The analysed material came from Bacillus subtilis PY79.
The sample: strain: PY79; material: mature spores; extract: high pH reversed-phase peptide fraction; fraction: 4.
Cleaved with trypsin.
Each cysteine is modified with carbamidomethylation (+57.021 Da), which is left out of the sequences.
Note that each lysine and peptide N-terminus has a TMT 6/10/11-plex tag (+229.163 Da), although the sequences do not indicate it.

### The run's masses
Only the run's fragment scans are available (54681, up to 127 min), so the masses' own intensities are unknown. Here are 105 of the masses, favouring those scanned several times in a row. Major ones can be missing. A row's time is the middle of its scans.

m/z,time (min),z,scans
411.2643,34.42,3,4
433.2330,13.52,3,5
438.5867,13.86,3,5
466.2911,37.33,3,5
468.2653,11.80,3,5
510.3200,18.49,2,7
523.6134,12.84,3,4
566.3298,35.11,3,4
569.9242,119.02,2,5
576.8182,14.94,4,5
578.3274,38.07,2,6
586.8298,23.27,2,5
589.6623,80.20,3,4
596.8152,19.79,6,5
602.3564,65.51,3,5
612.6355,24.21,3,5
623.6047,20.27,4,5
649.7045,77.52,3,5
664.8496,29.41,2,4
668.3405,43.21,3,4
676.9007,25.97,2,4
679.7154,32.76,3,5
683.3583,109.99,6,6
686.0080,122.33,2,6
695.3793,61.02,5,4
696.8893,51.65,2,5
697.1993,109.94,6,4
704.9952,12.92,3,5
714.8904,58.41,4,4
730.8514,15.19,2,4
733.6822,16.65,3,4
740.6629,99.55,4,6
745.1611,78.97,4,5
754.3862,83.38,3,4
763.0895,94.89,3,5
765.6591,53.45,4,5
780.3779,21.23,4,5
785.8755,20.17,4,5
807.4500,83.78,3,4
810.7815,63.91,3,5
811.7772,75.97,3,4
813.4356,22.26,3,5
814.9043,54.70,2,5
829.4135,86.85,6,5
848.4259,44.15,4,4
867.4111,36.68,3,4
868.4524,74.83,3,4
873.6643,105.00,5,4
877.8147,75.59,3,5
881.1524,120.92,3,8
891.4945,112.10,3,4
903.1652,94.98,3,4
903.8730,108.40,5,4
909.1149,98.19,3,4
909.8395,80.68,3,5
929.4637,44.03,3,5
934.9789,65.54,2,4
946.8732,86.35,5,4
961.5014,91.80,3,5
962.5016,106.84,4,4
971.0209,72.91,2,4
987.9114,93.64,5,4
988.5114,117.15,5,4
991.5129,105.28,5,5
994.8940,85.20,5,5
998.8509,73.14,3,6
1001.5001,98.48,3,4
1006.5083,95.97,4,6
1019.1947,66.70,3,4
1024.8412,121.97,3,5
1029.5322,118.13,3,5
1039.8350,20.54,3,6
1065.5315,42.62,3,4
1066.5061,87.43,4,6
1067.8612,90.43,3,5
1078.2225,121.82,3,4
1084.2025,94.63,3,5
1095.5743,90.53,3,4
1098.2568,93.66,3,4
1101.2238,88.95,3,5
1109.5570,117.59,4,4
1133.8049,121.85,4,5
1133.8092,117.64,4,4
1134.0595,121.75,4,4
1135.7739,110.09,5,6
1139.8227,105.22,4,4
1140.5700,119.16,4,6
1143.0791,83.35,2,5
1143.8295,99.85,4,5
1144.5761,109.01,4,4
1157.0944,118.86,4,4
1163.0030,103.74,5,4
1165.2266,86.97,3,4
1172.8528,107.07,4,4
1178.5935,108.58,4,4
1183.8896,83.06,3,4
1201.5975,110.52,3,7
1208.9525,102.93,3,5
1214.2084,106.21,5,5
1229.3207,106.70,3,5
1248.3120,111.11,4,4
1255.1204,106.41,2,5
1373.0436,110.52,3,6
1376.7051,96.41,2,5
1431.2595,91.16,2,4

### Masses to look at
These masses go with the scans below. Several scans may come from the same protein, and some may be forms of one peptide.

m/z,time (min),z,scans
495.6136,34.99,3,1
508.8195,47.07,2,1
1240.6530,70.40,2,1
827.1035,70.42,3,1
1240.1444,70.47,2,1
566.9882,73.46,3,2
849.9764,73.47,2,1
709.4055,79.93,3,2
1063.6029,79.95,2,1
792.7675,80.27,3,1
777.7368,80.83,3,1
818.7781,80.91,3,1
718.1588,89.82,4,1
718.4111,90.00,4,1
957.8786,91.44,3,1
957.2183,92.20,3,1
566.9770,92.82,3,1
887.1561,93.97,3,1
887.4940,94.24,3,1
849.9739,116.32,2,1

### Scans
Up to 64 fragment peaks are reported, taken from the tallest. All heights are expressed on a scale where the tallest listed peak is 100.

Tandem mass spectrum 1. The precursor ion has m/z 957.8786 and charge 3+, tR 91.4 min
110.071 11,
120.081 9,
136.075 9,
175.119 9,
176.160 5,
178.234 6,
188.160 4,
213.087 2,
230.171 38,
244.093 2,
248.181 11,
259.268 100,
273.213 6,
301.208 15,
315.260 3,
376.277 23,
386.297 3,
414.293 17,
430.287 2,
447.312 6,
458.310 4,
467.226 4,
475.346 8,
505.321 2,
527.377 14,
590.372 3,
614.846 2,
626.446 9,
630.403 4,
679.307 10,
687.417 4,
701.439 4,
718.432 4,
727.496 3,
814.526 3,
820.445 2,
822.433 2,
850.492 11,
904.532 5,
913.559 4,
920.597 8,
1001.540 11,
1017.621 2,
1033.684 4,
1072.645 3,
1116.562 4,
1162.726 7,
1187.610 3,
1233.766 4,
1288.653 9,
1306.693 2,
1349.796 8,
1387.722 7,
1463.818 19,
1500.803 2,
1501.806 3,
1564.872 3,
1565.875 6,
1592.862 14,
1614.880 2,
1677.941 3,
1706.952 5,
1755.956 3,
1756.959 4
Peptide candidates:
* KLGYIEADDELFISVQDVK with an M+2 precursor 0.99
Peaks accounted for: 120.081 imm(F) | 136.075 imm(Y) | 230.171 tag ion | 376.277 y1 | 475.346 y2 | 590.372 y3 | 718.432 y4 | 904.532 y6 | 920.597 b4 | 1017.621 y7 | 1033.684 b5 | 1162.726 b6 | 1233.766 b7 | 1463.818 b9 | 1564.872 a10 | 1565.875 a10 13C | 1592.862 b10

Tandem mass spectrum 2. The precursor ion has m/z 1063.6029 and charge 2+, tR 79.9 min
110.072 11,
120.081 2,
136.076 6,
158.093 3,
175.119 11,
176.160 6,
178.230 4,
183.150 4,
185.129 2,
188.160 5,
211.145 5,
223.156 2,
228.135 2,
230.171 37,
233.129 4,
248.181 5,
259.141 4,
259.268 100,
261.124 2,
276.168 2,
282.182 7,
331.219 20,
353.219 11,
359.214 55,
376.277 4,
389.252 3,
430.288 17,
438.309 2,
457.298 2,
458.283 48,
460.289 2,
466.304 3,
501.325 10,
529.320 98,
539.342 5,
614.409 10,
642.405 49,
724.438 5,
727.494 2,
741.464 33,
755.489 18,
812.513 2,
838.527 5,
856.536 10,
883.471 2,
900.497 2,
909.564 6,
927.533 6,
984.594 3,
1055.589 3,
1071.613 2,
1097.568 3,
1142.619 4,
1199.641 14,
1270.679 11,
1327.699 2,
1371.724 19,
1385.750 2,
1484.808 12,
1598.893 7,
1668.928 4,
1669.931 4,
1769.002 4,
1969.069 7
Peptide candidates:
* EVAIITAGSQGEPLAALTR 0.99
Peaks accounted for: 158.093 y1-NH3 | 175.119 y1 | 183.150 internal PL-CO | 185.129 internal AI | 211.145 internal PL | 230.171 tag ion | 259.141 y2-NH3 | 276.168 y2 | 282.182 internal PLA | 331.219 a1 | 353.219 internal PLAA | 359.214 b1 | 389.252 y3 | 430.288 a2 | 458.283 b2 | 460.289 y4 | 466.304 internal PLAAL | 501.325 a3 | 529.320 b3 | 614.409 a4 | 642.405 b4 | 724.438 y7-NH3 | 727.494 a5 | 741.464 y7 | 755.489 b5 | 838.527 b6-H2O | 856.536 b6 | 909.564 b7-H2O | 927.533 y9 | 984.594 b8 | 1055.589 y10 | 1142.619 y11 | 1199.641 y12 | 1270.679 y13 | 1371.724 y14 | 1385.750 b12 | 1484.808 y15 | 1668.928 y17 | 1669.931 y17 13C

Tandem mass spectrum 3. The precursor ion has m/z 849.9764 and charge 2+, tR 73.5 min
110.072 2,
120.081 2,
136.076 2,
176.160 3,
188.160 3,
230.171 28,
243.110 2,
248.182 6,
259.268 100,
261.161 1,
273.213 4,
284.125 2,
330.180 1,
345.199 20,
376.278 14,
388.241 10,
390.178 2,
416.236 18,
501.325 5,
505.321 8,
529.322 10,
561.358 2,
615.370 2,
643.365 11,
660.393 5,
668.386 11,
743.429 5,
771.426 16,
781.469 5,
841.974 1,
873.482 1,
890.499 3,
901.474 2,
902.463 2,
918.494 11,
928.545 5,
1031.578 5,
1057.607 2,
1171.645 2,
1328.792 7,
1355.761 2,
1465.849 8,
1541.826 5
Peptide candidates:
* DALNQFLYEK 0.99
Peaks accounted for: 120.081 imm(F) | 136.076 imm(Y) | 230.171 tag ion | 243.110 internal NQ | 261.161 internal FL | 345.199 b1 | 376.278 y1 | 388.241 a2 | 390.178 internal NQF | 416.236 b2 | 501.325 a3 | 505.321 y2 | 529.322 b3 | 615.370 a4 | 643.365 b4 | 668.386 y3 | 743.429 a5 | 771.426 b5 | 781.469 y4 | 890.499 a6 | 901.474 b6-NH3 | 918.494 b6 | 928.545 y5 | 1031.578 b7

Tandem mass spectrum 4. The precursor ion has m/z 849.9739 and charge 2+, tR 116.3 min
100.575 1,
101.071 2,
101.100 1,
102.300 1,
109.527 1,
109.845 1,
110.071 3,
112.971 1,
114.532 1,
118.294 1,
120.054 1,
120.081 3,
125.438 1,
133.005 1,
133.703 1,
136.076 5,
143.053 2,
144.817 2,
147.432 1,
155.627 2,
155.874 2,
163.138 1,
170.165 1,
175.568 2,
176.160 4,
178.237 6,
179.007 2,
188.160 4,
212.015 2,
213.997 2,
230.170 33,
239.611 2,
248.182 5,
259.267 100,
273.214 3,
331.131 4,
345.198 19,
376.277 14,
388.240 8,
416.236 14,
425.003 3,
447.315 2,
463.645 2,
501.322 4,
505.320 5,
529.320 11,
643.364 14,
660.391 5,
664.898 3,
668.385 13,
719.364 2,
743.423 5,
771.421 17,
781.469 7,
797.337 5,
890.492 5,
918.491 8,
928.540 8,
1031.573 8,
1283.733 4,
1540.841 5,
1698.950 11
The same precursor as scan 3, but 43 min later. Recurring here: scan 3's b5, b6, b7, y1, y2, y3, y4 and y5.
Peptide candidates:
* DALNQFLYEK 0.99
Peaks accounted for: 101.071 imm(Q) | 120.081 imm(F) | 136.076 imm(Y) | 230.170 tag ion | 345.198 b1 | 376.277 y1 | 388.240 a2 | 416.236 b2 | 501.322 a3 | 505.320 y2 | 529.320 b3 | 643.364 b4 | 668.385 y3 | 743.423 a5 | 771.421 b5 | 781.469 y4 | 890.492 a6 | 918.491 b6 | 928.540 y5 | 1031.573 b7 | 1283.733 y8 | 1698.950 prec

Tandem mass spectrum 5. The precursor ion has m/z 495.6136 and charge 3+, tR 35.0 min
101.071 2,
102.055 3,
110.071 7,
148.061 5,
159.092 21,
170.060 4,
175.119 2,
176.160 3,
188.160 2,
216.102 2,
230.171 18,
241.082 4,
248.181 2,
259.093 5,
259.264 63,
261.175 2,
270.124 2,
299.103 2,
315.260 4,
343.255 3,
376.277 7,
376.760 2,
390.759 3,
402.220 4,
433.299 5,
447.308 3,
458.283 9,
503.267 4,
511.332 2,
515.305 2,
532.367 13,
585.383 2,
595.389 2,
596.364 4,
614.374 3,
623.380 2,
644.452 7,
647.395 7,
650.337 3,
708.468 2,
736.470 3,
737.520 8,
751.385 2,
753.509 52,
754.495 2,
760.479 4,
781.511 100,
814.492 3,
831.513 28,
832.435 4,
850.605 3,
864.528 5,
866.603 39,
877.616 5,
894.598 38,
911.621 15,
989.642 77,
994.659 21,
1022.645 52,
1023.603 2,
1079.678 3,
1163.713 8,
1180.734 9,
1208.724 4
Peptide candidates:
* KGHIQWEE 0.98
Peaks accounted for: 101.071 imm(Q) | 102.055 imm(E) | 110.071 imm(H) | 148.061 y1 | 159.092 imm(W) | 230.171 tag ion | 259.093 y2-H2O | 596.364 b6-NH3 2+ | 644.452 b2 | 753.509 a3 | 781.511 b3 | 866.603 a4 | 894.598 b4 | 994.659 a5 | 1022.645 b5 | 1180.734 a6 | 1208.724 b6

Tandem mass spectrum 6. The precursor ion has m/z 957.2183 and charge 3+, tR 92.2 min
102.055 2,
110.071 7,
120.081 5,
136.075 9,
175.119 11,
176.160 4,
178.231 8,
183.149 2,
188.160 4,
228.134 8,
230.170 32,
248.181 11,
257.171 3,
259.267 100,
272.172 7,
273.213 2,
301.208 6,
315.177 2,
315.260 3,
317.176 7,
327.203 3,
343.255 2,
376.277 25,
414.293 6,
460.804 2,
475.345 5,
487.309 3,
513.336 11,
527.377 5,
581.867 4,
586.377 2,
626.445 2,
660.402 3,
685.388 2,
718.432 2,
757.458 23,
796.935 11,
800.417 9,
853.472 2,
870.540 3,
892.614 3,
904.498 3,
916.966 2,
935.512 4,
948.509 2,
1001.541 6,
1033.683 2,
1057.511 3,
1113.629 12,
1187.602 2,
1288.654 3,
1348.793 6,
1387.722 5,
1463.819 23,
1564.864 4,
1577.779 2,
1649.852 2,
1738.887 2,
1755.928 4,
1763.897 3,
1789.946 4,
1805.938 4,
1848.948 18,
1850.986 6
Peptide candidates:
* KLGYIEADDELFISVQDVK 0.90
Peaks accounted for: 102.055 imm(E) | 120.081 imm(F) | 136.075 imm(Y) | 230.170 tag ion | 376.277 y1 | 460.804 b4 2+ | 475.345 y2 | 581.867 b6 2+ | 718.432 y4 | 796.935 b10 2+ | 853.472 b11 2+ | 1033.683 b5 | 1348.793 b8 | 1463.819 b9

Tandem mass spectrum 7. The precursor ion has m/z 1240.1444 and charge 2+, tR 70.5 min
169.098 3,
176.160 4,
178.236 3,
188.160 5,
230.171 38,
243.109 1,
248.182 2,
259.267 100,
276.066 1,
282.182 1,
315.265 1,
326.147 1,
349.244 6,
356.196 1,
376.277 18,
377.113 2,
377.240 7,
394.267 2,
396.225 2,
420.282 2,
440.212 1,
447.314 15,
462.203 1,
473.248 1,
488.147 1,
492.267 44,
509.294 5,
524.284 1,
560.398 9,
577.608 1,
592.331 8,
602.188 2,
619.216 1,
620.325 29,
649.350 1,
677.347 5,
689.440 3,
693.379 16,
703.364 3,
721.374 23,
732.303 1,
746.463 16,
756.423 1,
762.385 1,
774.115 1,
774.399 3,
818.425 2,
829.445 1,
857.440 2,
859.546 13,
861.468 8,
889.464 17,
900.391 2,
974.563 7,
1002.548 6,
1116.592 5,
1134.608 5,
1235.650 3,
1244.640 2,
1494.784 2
Peptide candidates:
* FDQTPALNQTCDIGEIAK 0.99
Peaks accounted for: 169.098 internal PA | 230.171 tag ion | 243.109 internal NQ | 276.066 internal CD | 282.182 internal PAL | 349.244 a1 | 356.196 internal LNQ | 376.277 y1 | 377.113 internal TCD | 377.240 b1 | 396.225 internal PALN | 447.314 y2 | 492.267 b2 | 524.284 internal PALNQ | 560.398 y3 | 592.331 a3 | 620.325 b3 | 689.440 y4 | 693.379 a4 | 703.364 b4-H2O | 721.374 b4 | 746.463 y5 | 818.425 b5 | 859.546 y6 | 861.468 a6 | 889.464 b6 | 1002.548 b7 | 1116.592 b8 | 1134.608 y8 | 1235.650 y9 | 1244.640 b9

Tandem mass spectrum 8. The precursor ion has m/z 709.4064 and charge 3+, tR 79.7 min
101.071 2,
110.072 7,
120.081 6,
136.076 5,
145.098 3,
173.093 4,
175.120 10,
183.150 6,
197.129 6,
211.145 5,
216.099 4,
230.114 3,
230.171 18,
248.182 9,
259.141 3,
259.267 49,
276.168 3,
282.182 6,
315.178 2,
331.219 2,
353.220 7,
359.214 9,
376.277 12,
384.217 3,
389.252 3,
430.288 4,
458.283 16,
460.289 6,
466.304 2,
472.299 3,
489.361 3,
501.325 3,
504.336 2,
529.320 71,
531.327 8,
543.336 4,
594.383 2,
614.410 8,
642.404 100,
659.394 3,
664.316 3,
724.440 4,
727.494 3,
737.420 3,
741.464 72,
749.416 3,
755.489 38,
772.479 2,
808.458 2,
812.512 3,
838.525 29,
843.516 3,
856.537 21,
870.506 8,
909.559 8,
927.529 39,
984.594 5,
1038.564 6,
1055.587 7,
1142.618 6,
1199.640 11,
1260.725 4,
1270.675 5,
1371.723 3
The same neutral mass as scan 2, in a different charge state and at about the same time. Recurring here: that scan's y4, y7, y9, y10, y11, y12, y13 and y14.
Peptide candidates:
* EVAIITAGSQGEPLAALTR 0.99
Peaks accounted for: 101.071 imm(Q) | 145.098 internal TA-CO | 173.093 internal TA | 175.120 y1 | 183.150 internal PL-CO | 211.145 internal PL | 216.099 internal SQ | 230.114 internal TAG | 230.171 tag ion | 259.141 y2-NH3 | 276.168 y2 | 282.182 internal PLA | 331.219 a1 | 353.220 internal PLAA | 359.214 b1 | 389.252 y3 | 430.288 a2 | 458.283 b2 | 460.289 y4 | 466.304 internal PLAAL | 501.325 a3 | 529.320 b3 | 531.327 y5 | 614.410 a4 | 642.404 b4 | 724.440 y7-NH3 | 727.494 a5 | 741.464 y7 | 755.489 b5 | 838.525 b6-H2O | 856.537 b6 | 870.506 y8 | 909.559 b7-H2O | 927.529 y9 | 984.594 b8 | 1038.564 y10-NH3 | 1055.587 y10 | 1142.618 y11 | 1199.640 y12 | 1270.675 y13 | 1371.723 y14

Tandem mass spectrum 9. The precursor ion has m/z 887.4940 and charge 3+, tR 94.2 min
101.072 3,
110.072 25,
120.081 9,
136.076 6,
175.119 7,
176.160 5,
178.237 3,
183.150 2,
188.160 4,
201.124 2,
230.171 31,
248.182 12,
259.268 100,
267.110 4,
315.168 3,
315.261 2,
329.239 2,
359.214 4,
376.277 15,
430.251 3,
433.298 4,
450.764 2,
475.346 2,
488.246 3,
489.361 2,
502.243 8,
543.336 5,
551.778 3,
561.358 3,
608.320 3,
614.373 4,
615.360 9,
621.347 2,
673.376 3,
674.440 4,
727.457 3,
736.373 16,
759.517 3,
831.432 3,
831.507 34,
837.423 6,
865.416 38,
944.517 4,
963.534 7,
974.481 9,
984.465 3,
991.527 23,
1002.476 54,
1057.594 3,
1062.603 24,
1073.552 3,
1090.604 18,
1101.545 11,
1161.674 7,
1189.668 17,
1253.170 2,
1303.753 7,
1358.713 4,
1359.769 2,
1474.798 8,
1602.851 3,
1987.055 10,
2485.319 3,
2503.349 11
Peptide candidates:
* KEDCVVIGDQLLTDVLGGNR with an M+1 precursor 0.98
Peaks accounted for: 101.072 imm(Q) | 175.119 y1 | 230.171 tag ion | 615.360 y6 | 831.432 y8 | 831.507 b3 | 944.517 y9 | 963.534 a4 | 991.527 b4 | 1057.594 y10 | 1062.603 a5 | 1090.604 b5 | 1161.674 a6 | 1189.668 b6 | 1359.769 b8 | 1474.798 b9 | 1602.851 b10 | 2485.319 b19

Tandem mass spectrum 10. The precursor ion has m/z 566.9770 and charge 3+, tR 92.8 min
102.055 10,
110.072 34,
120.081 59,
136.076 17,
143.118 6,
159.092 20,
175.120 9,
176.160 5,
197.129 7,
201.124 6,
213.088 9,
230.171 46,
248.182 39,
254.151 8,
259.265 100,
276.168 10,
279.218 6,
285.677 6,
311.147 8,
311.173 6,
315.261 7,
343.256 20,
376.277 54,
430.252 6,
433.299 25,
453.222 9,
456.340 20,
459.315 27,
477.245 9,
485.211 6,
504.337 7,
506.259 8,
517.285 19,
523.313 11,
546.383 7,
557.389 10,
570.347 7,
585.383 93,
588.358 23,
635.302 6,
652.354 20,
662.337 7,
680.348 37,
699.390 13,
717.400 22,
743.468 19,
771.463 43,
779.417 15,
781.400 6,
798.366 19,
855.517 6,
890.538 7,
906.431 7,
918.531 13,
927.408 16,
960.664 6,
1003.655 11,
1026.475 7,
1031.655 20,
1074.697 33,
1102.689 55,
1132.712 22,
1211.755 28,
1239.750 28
Peptide candidates:
* LIEWFEEM(+15.99)K 0.99
Peaks accounted for: 102.055 imm(E) | 120.081 imm(F) | 159.092 imm(W) | 230.171 tag ion | 315.261 a1 | 343.256 b1 | 376.277 y1 | 456.340 b2 | 459.315 y2-CH4SO | 523.313 y2 | 557.389 a3 | 585.383 b3 | 588.358 y3-CH4SO | 652.354 y3 | 717.400 y4-CH4SO | 743.468 a4 | 771.463 b4 | 781.400 y4 | 890.538 a5 | 918.531 b5

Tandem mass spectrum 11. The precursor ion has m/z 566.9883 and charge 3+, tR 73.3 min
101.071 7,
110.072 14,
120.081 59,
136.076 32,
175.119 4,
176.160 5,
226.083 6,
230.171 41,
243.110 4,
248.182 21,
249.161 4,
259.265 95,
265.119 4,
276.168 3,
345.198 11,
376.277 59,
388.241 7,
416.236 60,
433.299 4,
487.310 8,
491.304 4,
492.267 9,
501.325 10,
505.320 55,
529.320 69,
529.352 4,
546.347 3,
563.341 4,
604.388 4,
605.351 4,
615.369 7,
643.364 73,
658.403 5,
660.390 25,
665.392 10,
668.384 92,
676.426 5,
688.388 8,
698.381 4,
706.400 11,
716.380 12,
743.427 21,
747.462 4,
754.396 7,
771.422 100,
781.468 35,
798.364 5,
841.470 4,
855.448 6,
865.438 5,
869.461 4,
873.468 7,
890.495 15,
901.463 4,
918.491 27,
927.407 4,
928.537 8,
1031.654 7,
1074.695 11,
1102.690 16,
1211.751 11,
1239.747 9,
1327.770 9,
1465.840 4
Same neutral mass as scan 3, in a different charge state and at about the same time. Recurring here: that scan's b4, b5, b6, y1, y2, y3, y4 and y5.
Peptide candidates:
* DALNQFLYEK 0.99
Peaks accounted for: 101.071 imm(Q) | 120.081 imm(F) | 136.076 imm(Y) | 230.171 tag ion | 243.110 internal NQ | 345.198 b1 | 376.277 y1 | 388.241 a2 | 416.236 b2 | 487.310 y2-H2O | 501.325 a3 | 505.320 y2 | 529.320 b3 | 615.369 a4 | 643.364 b4 | 668.384 y3 | 743.427 a5 | 754.396 b5-NH3 | 771.422 b5 | 781.468 y4 | 890.495 a6 | 901.463 b6-NH3 | 918.491 b6 | 928.537 y5

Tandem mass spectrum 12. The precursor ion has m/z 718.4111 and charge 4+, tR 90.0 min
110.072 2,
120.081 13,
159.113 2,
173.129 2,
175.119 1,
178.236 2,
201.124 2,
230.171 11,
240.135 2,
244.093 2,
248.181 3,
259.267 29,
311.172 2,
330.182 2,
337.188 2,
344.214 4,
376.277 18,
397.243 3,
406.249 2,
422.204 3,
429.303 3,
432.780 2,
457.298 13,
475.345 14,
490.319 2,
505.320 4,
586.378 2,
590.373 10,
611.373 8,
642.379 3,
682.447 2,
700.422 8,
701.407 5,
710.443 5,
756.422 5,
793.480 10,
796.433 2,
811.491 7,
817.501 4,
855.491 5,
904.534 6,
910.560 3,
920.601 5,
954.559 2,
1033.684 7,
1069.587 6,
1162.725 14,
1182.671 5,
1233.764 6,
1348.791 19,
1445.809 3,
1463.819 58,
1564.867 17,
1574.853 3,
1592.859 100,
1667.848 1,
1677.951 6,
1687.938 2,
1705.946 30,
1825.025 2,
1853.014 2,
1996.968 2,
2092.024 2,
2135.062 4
Peptide candidates:
* KLGYIEADDELFISVQDVK with an M+1 precursor 0.99
Peaks accounted for: 120.081 imm(F) | 173.129 internal IS-CO | 201.124 internal IS | 230.171 tag ion | 244.093 internal QD | 376.277 y1 | 475.345 y2 | 590.373 y3 | 700.422 y4-H2O | 701.407 y4-NH3 | 817.501 y5 | 904.534 y6 | 920.601 b4 | 1033.684 b5 | 1162.725 b6 | 1233.764 b7 | 1348.791 b8 | 1445.809 b9-H2O | 1463.819 b9 | 1564.867 a10 | 1574.853 b10-H2O | 1592.859 b10 | 1677.951 a11 | 1687.938 b11-H2O | 1705.946 b11 | 1825.025 a12 | 1853.014 b12

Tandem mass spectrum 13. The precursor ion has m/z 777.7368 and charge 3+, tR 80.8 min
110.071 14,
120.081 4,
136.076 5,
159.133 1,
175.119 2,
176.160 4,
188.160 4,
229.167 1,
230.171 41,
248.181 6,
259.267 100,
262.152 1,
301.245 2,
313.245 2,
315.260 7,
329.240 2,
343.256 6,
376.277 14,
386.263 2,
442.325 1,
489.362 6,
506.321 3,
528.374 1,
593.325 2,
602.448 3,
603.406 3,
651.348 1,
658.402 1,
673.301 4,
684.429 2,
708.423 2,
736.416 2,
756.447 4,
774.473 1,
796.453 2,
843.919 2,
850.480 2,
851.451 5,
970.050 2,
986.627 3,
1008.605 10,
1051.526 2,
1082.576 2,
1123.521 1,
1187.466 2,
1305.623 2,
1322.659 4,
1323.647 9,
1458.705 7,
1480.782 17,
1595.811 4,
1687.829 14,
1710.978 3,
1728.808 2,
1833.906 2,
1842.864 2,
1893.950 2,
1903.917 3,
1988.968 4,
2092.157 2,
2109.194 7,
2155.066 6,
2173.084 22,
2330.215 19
Peptide candidates: not identified

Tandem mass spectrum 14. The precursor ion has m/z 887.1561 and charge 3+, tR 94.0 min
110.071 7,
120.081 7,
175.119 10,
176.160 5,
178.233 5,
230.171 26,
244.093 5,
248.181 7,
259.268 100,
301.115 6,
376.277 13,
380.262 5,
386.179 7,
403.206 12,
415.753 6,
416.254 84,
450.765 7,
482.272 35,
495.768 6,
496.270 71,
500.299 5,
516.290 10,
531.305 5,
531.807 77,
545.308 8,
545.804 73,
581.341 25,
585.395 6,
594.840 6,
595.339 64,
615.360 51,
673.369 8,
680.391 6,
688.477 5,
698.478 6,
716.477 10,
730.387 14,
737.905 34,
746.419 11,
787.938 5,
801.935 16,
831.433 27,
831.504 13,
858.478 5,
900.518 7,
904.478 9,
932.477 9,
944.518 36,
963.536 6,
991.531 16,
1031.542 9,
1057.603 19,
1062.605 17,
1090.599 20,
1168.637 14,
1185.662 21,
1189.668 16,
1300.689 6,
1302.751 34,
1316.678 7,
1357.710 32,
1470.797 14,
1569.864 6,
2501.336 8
Peptide candidates:
* KEDCVVIGDQLLTDVLGGNR 0.99
Peaks accounted for: 175.119 y1 | 230.171 tag ion | 244.093 internal DQ | 301.115 internal GDQ | 386.179 y4-NH3 | 403.206 y4 | 416.254 b3 2+ | 496.270 b4 2+ | 516.290 y5 | 545.804 b5 2+ | 595.339 b6 2+ | 615.360 y6 | 680.391 b8 2+ | 688.477 a2 | 716.477 b2 | 730.387 y7 | 737.905 b9 2+ | 801.935 b10 2+ | 831.433 y8 | 831.504 b3 | 858.478 b11 2+ | 944.518 y9 | 963.536 a4 | 991.531 b4 | 1057.603 y10 | 1062.605 a5 | 1090.599 b5 | 1168.637 y11-NH3 | 1185.662 y11 | 1189.668 b6 | 1300.689 y12 | 1302.751 b7 | 1357.710 y13 | 1470.797 y14 | 1569.864 y15

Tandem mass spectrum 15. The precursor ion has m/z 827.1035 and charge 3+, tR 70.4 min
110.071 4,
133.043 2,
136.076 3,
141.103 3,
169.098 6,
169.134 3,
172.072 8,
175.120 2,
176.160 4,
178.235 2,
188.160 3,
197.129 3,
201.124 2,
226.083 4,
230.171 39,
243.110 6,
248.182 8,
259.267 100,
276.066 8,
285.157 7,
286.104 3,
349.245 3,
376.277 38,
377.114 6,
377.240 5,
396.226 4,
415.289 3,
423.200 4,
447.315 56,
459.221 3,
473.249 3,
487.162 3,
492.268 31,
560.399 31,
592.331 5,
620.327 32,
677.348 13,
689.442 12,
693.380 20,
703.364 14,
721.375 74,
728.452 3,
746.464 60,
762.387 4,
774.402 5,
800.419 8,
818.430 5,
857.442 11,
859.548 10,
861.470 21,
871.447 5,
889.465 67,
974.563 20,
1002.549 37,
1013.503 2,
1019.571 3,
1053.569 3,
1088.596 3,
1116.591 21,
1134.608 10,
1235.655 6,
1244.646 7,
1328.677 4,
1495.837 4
The same neutral mass as scan 7, in a different charge state and at about the same time. The peaks in common include that scan's y1, y2, y3, y4, y5, y6, y8 and y9.
Peptide candidates:
* FDQTPALNQTCDIGEIAK 0.99
Peaks accounted for: 133.043 imm(C(cam)) | 141.103 internal PA-CO | 169.098 internal PA | 230.171 tag ion | 243.110 internal NQ | 276.066 internal CD | 349.245 a1 | 376.277 y1 | 377.114 internal TCD | 377.240 b1 | 396.226 internal PALN | 447.315 y2 | 492.268 b2 | 560.399 y3 | 592.331 a3 | 620.327 b3 | 689.442 y4 | 693.380 a4 | 703.364 b4-H2O | 721.375 b4 | 728.452 y5-H2O | 746.464 y5 | 800.419 b5-H2O | 818.430 b5 | 859.548 y6 | 861.470 a6 | 871.447 b6-H2O | 889.465 b6 | 1002.549 b7 | 1088.596 a8 | 1116.591 b8 | 1134.608 y8 | 1235.655 y9 | 1244.646 b9 | 1328.677 b10-NH3

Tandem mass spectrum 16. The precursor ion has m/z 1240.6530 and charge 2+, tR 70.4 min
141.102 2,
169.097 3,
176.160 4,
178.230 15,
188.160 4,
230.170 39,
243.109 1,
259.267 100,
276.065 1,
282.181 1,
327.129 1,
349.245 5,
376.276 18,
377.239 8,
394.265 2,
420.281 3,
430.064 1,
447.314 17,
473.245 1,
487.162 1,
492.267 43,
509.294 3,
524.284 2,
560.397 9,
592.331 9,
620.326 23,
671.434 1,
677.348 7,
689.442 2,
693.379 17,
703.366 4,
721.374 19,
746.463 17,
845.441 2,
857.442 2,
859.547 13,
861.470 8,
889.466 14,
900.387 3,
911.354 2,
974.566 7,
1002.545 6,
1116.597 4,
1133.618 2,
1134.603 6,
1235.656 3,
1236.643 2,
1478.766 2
Peptide candidates:
* FDQTPALNQTCDIGEIAK with an M+1 precursor 0.99
Peaks accounted for: 141.102 internal PA-CO | 169.097 internal PA | 230.170 tag ion | 243.109 internal NQ | 276.065 internal CD | 282.181 internal PAL | 349.245 a1 | 376.276 y1 | 377.239 b1 | 447.314 y2 | 492.267 b2 | 524.284 internal PALNQ | 560.397 y3 | 592.331 a3 | 620.326 b3 | 671.434 y4-H2O | 689.442 y4 | 693.379 a4 | 703.366 b4-H2O | 721.374 b4 | 746.463 y5 | 859.547 y6 | 861.470 a6 | 889.466 b6 | 974.566 y7 | 1002.545 b7 | 1116.597 b8 | 1134.603 y8 | 1235.656 y9

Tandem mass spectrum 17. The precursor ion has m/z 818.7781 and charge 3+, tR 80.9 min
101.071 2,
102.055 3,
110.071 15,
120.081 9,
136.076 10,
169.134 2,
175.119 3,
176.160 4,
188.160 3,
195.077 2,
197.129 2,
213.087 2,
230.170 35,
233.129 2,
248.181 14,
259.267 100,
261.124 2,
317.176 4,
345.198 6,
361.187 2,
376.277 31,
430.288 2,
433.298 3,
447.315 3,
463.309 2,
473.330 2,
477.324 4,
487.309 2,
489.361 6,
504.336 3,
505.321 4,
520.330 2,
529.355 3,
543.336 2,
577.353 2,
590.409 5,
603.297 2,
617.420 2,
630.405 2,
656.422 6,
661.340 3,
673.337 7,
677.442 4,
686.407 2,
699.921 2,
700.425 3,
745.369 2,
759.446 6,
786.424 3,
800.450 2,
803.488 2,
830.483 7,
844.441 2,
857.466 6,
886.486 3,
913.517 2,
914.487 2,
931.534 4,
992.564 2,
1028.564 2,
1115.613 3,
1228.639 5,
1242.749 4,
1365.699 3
Peptide candidates:
* SIVTEATETSNVEWSTLK with an M+1 precursor 0.95
Peaks accounted for: 102.055 imm(E) | 230.170 tag ion | 376.277 y1 | 430.288 b2 | 489.361 y2 | 529.355 b3 | 590.409 y3 | 630.405 b4 | 677.442 y4 | 759.446 b5 | 830.483 b6 | 913.517 b7-H2O | 931.534 b7 | 992.564 y6

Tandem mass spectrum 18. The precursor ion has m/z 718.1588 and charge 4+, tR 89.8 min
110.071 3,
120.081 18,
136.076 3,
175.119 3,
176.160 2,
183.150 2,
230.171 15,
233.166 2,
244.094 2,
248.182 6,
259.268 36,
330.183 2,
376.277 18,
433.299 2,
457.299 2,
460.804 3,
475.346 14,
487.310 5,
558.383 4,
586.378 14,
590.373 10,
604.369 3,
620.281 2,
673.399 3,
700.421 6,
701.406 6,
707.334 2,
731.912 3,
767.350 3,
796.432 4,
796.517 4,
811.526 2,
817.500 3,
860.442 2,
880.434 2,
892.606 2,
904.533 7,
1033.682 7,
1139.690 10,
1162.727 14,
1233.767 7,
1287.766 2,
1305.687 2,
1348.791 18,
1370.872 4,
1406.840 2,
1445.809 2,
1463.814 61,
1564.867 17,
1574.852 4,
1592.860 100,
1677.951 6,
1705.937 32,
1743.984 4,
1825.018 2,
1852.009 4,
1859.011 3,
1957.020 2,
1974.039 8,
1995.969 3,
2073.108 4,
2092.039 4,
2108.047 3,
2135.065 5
The same neutral mass as scan 6, in a different charge state, but 2 min earlier. Recurring here: that scan's b4 2+, b5, b8, b9, y1 and y2.
Peptide candidates:
* KLGYIEADDELFISVQDVK 0.99
Peaks accounted for: 120.081 imm(F) | 136.076 imm(Y) | 230.171 tag ion | 244.094 internal QD | 376.277 y1 | 460.804 b4 2+ | 475.346 y2 | 590.373 y3 | 700.421 y4-H2O | 701.406 y4-NH3 | 817.500 y5 | 904.533 y6 | 1033.682 b5 | 1162.727 b6 | 1233.767 b7 | 1348.791 b8 | 1445.809 b9-H2O | 1463.814 b9 | 1564.867 a10 | 1574.852 b10-H2O | 1592.860 b10 | 1677.951 a11 | 1705.937 b11

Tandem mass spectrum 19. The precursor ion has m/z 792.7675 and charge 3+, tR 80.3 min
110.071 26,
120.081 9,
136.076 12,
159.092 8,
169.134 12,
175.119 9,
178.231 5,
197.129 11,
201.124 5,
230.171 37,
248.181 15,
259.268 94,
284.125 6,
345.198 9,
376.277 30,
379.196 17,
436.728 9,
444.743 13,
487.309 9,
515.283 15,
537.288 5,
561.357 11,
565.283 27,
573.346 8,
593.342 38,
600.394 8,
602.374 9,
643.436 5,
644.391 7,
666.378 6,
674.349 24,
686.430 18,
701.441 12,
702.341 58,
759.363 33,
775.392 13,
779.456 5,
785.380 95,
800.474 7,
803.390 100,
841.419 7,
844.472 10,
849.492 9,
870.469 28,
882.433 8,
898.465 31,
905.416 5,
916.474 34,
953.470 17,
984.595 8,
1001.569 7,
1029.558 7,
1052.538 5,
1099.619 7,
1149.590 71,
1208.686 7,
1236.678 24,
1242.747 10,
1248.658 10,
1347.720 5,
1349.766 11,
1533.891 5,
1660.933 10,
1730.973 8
Peptide candidates:
* N(+0.98)GYHTILVVPVASSDGFITR 0.99
Peaks accounted for: 110.071 imm(H) | 120.081 imm(F) | 136.076 imm(Y) | 169.134 internal VP-CO | 175.119 y1 | 197.129 internal VP | 230.171 tag ion | 345.198 b1 | 515.283 b7 2+ | 537.288 a3 | 565.283 b3 | 593.342 y5 | 674.349 a4 | 702.341 b4 | 775.392 a5 | 785.380 b5-H2O | 803.390 b5 | 882.433 y8 | 898.465 b6-H2O | 916.474 b6 | 953.470 y9 | 1001.569 a7 | 1029.558 b7 | 1052.538 y10 | 1149.590 y11 | 1248.658 y12 | 1347.720 y13

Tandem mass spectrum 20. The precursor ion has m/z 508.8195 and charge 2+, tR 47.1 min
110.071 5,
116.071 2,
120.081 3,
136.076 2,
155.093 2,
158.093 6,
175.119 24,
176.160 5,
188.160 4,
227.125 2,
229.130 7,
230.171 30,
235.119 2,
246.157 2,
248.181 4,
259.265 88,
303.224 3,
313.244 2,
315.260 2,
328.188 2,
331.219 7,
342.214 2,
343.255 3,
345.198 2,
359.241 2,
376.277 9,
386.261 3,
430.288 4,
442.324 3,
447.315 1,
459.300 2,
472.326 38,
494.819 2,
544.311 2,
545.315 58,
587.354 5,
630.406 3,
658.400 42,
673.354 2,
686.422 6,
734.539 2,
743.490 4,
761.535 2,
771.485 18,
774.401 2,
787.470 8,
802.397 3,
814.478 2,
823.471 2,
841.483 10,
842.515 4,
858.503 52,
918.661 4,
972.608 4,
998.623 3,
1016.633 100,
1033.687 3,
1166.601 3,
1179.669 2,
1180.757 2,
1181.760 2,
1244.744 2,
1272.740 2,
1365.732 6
Peptide candidates:
* TVDLLAR 0.99
Peaks accounted for: 158.093 y1-NH3 | 175.119 y1 | 229.130 y2-NH3 | 230.171 tag ion | 246.157 y2 | 303.224 a1 | 328.188 internal VDL | 331.219 b1 | 342.214 y3-NH3 | 359.241 y3 | 430.288 b2 | 472.326 y4 | 545.315 b3 | 587.354 y5 | 630.406 a4 | 658.400 b4 | 686.422 y6 | 743.490 a5 | 771.485 b5 | 842.515 b6 | 1016.633 prec

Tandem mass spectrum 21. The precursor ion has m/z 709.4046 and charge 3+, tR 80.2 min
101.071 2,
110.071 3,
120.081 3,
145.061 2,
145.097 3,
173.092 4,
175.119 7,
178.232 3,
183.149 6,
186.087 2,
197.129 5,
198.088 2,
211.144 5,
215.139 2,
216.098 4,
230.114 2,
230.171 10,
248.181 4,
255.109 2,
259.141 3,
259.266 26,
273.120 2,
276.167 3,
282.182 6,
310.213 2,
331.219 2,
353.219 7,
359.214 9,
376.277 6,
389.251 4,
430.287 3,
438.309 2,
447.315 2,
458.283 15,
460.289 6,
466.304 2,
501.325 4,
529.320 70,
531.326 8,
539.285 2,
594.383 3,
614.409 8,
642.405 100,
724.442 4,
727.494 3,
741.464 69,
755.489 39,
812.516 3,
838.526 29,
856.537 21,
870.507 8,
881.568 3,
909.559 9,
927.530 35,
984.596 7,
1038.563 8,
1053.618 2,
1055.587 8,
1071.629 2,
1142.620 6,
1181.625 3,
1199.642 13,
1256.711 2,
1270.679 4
Same neutral mass as scan 2, in a different charge state and at about the same time. Shared peaks include that scan's y3, y4, y7, y9, y10, y11, y12 and y13.
Peptide candidates:
* EVAIITAGSQGEPLAALTR 0.99
Peaks accounted for: 101.071 imm(Q) | 145.061 internal GS | 145.097 internal TA-CO | 173.092 internal TA | 175.119 y1 | 183.149 internal PL-CO | 186.087 internal QG | 197.129 internal IT-H2O | 198.088 internal SQ-H2O | 211.144 internal PL | 215.139 internal IT | 216.098 internal SQ | 230.114 internal TAG | 230.171 tag ion | 255.109 internal GSQ-H2O | 259.141 y2-NH3 | 273.120 internal GSQ | 276.167 y2 | 282.182 internal PLA | 331.219 a1 | 353.219 internal PLAA | 359.214 b1 | 389.251 y3 | 430.287 a2 | 458.283 b2 | 460.289 y4 | 466.304 internal PLAAL | 501.325 a3 | 529.320 b3 | 531.326 y5 | 614.409 a4 | 642.405 b4 | 724.442 y7-NH3 | 727.494 a5 | 741.464 y7 | 755.489 b5 | 838.526 b6-H2O | 856.537 b6 | 870.507 y8 | 909.559 b7-H2O | 927.530 y9 | 984.596 b8 | 1038.563 y10-NH3 | 1053.618 b9-H2O | 1055.587 y10 | 1071.629 b9 | 1142.620 y11 | 1181.625 y12-H2O | 1199.642 y12 | 1256.711 b11 | 1270.679 y13

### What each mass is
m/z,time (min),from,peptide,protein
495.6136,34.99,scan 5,KGHIQWEE,yqeG
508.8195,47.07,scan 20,TVDLLAR,rnjB
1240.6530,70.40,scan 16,FDQTPALNQTCDIGEIAK with an M+1 precursor,rnjB
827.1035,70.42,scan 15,FDQTPALNQTCDIGEIAK,rnjB
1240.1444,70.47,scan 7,FDQTPALNQTCDIGEIAK,rnjB
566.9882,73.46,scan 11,DALNQFLYEK,rnjB
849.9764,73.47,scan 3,DALNQFLYEK,rnjB
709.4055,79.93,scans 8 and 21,EVAIITAGSQGEPLAALTR,rnjB
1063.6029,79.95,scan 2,EVAIITAGSQGEPLAALTR,rnjB
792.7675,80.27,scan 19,N(+0.98)GYHTILVVPVASSDGFITR,yqeG
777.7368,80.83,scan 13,unlabelled,-
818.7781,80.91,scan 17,SIVTEATETSNVEWSTLK with an M+1 precursor,rnjB
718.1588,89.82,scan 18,KLGYIEADDELFISVQDVK,rnjB
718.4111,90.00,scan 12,KLGYIEADDELFISVQDVK with an M+1 precursor,rnjB
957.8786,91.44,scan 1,KLGYIEADDELFISVQDVK with an M+2 precursor,rnjB
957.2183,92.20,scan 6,KLGYIEADDELFISVQDVK,rnjB
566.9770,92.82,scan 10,LIEWFEEM(+15.99)K,yqeG
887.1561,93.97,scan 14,KEDCVVIGDQLLTDVLGGNR,yqeG
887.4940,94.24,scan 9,KEDCVVIGDQLLTDVLGGNR with an M+1 precursor,yqeG
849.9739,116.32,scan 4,DALNQFLYEK,rnjB

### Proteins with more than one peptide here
- Scans 1, 2, 3, 4, 6, 7, 8, 11, 12, 15, 16, 17, 18, 20 and 21: 6 peptides of Ribonuclease J2 (rnjB, O31760). These scans cover residues 167-184, 269-287, 293-311, 345-351, 510-527 and 532-541 of its 555 residues.
- Scans 5, 9, 10, 14 and 19: 4 peptides of Probable phosphatase YqeG (yqeG, P54452). These scans cover residues 51-59, 110-149 and 165-172 of its 172 residues.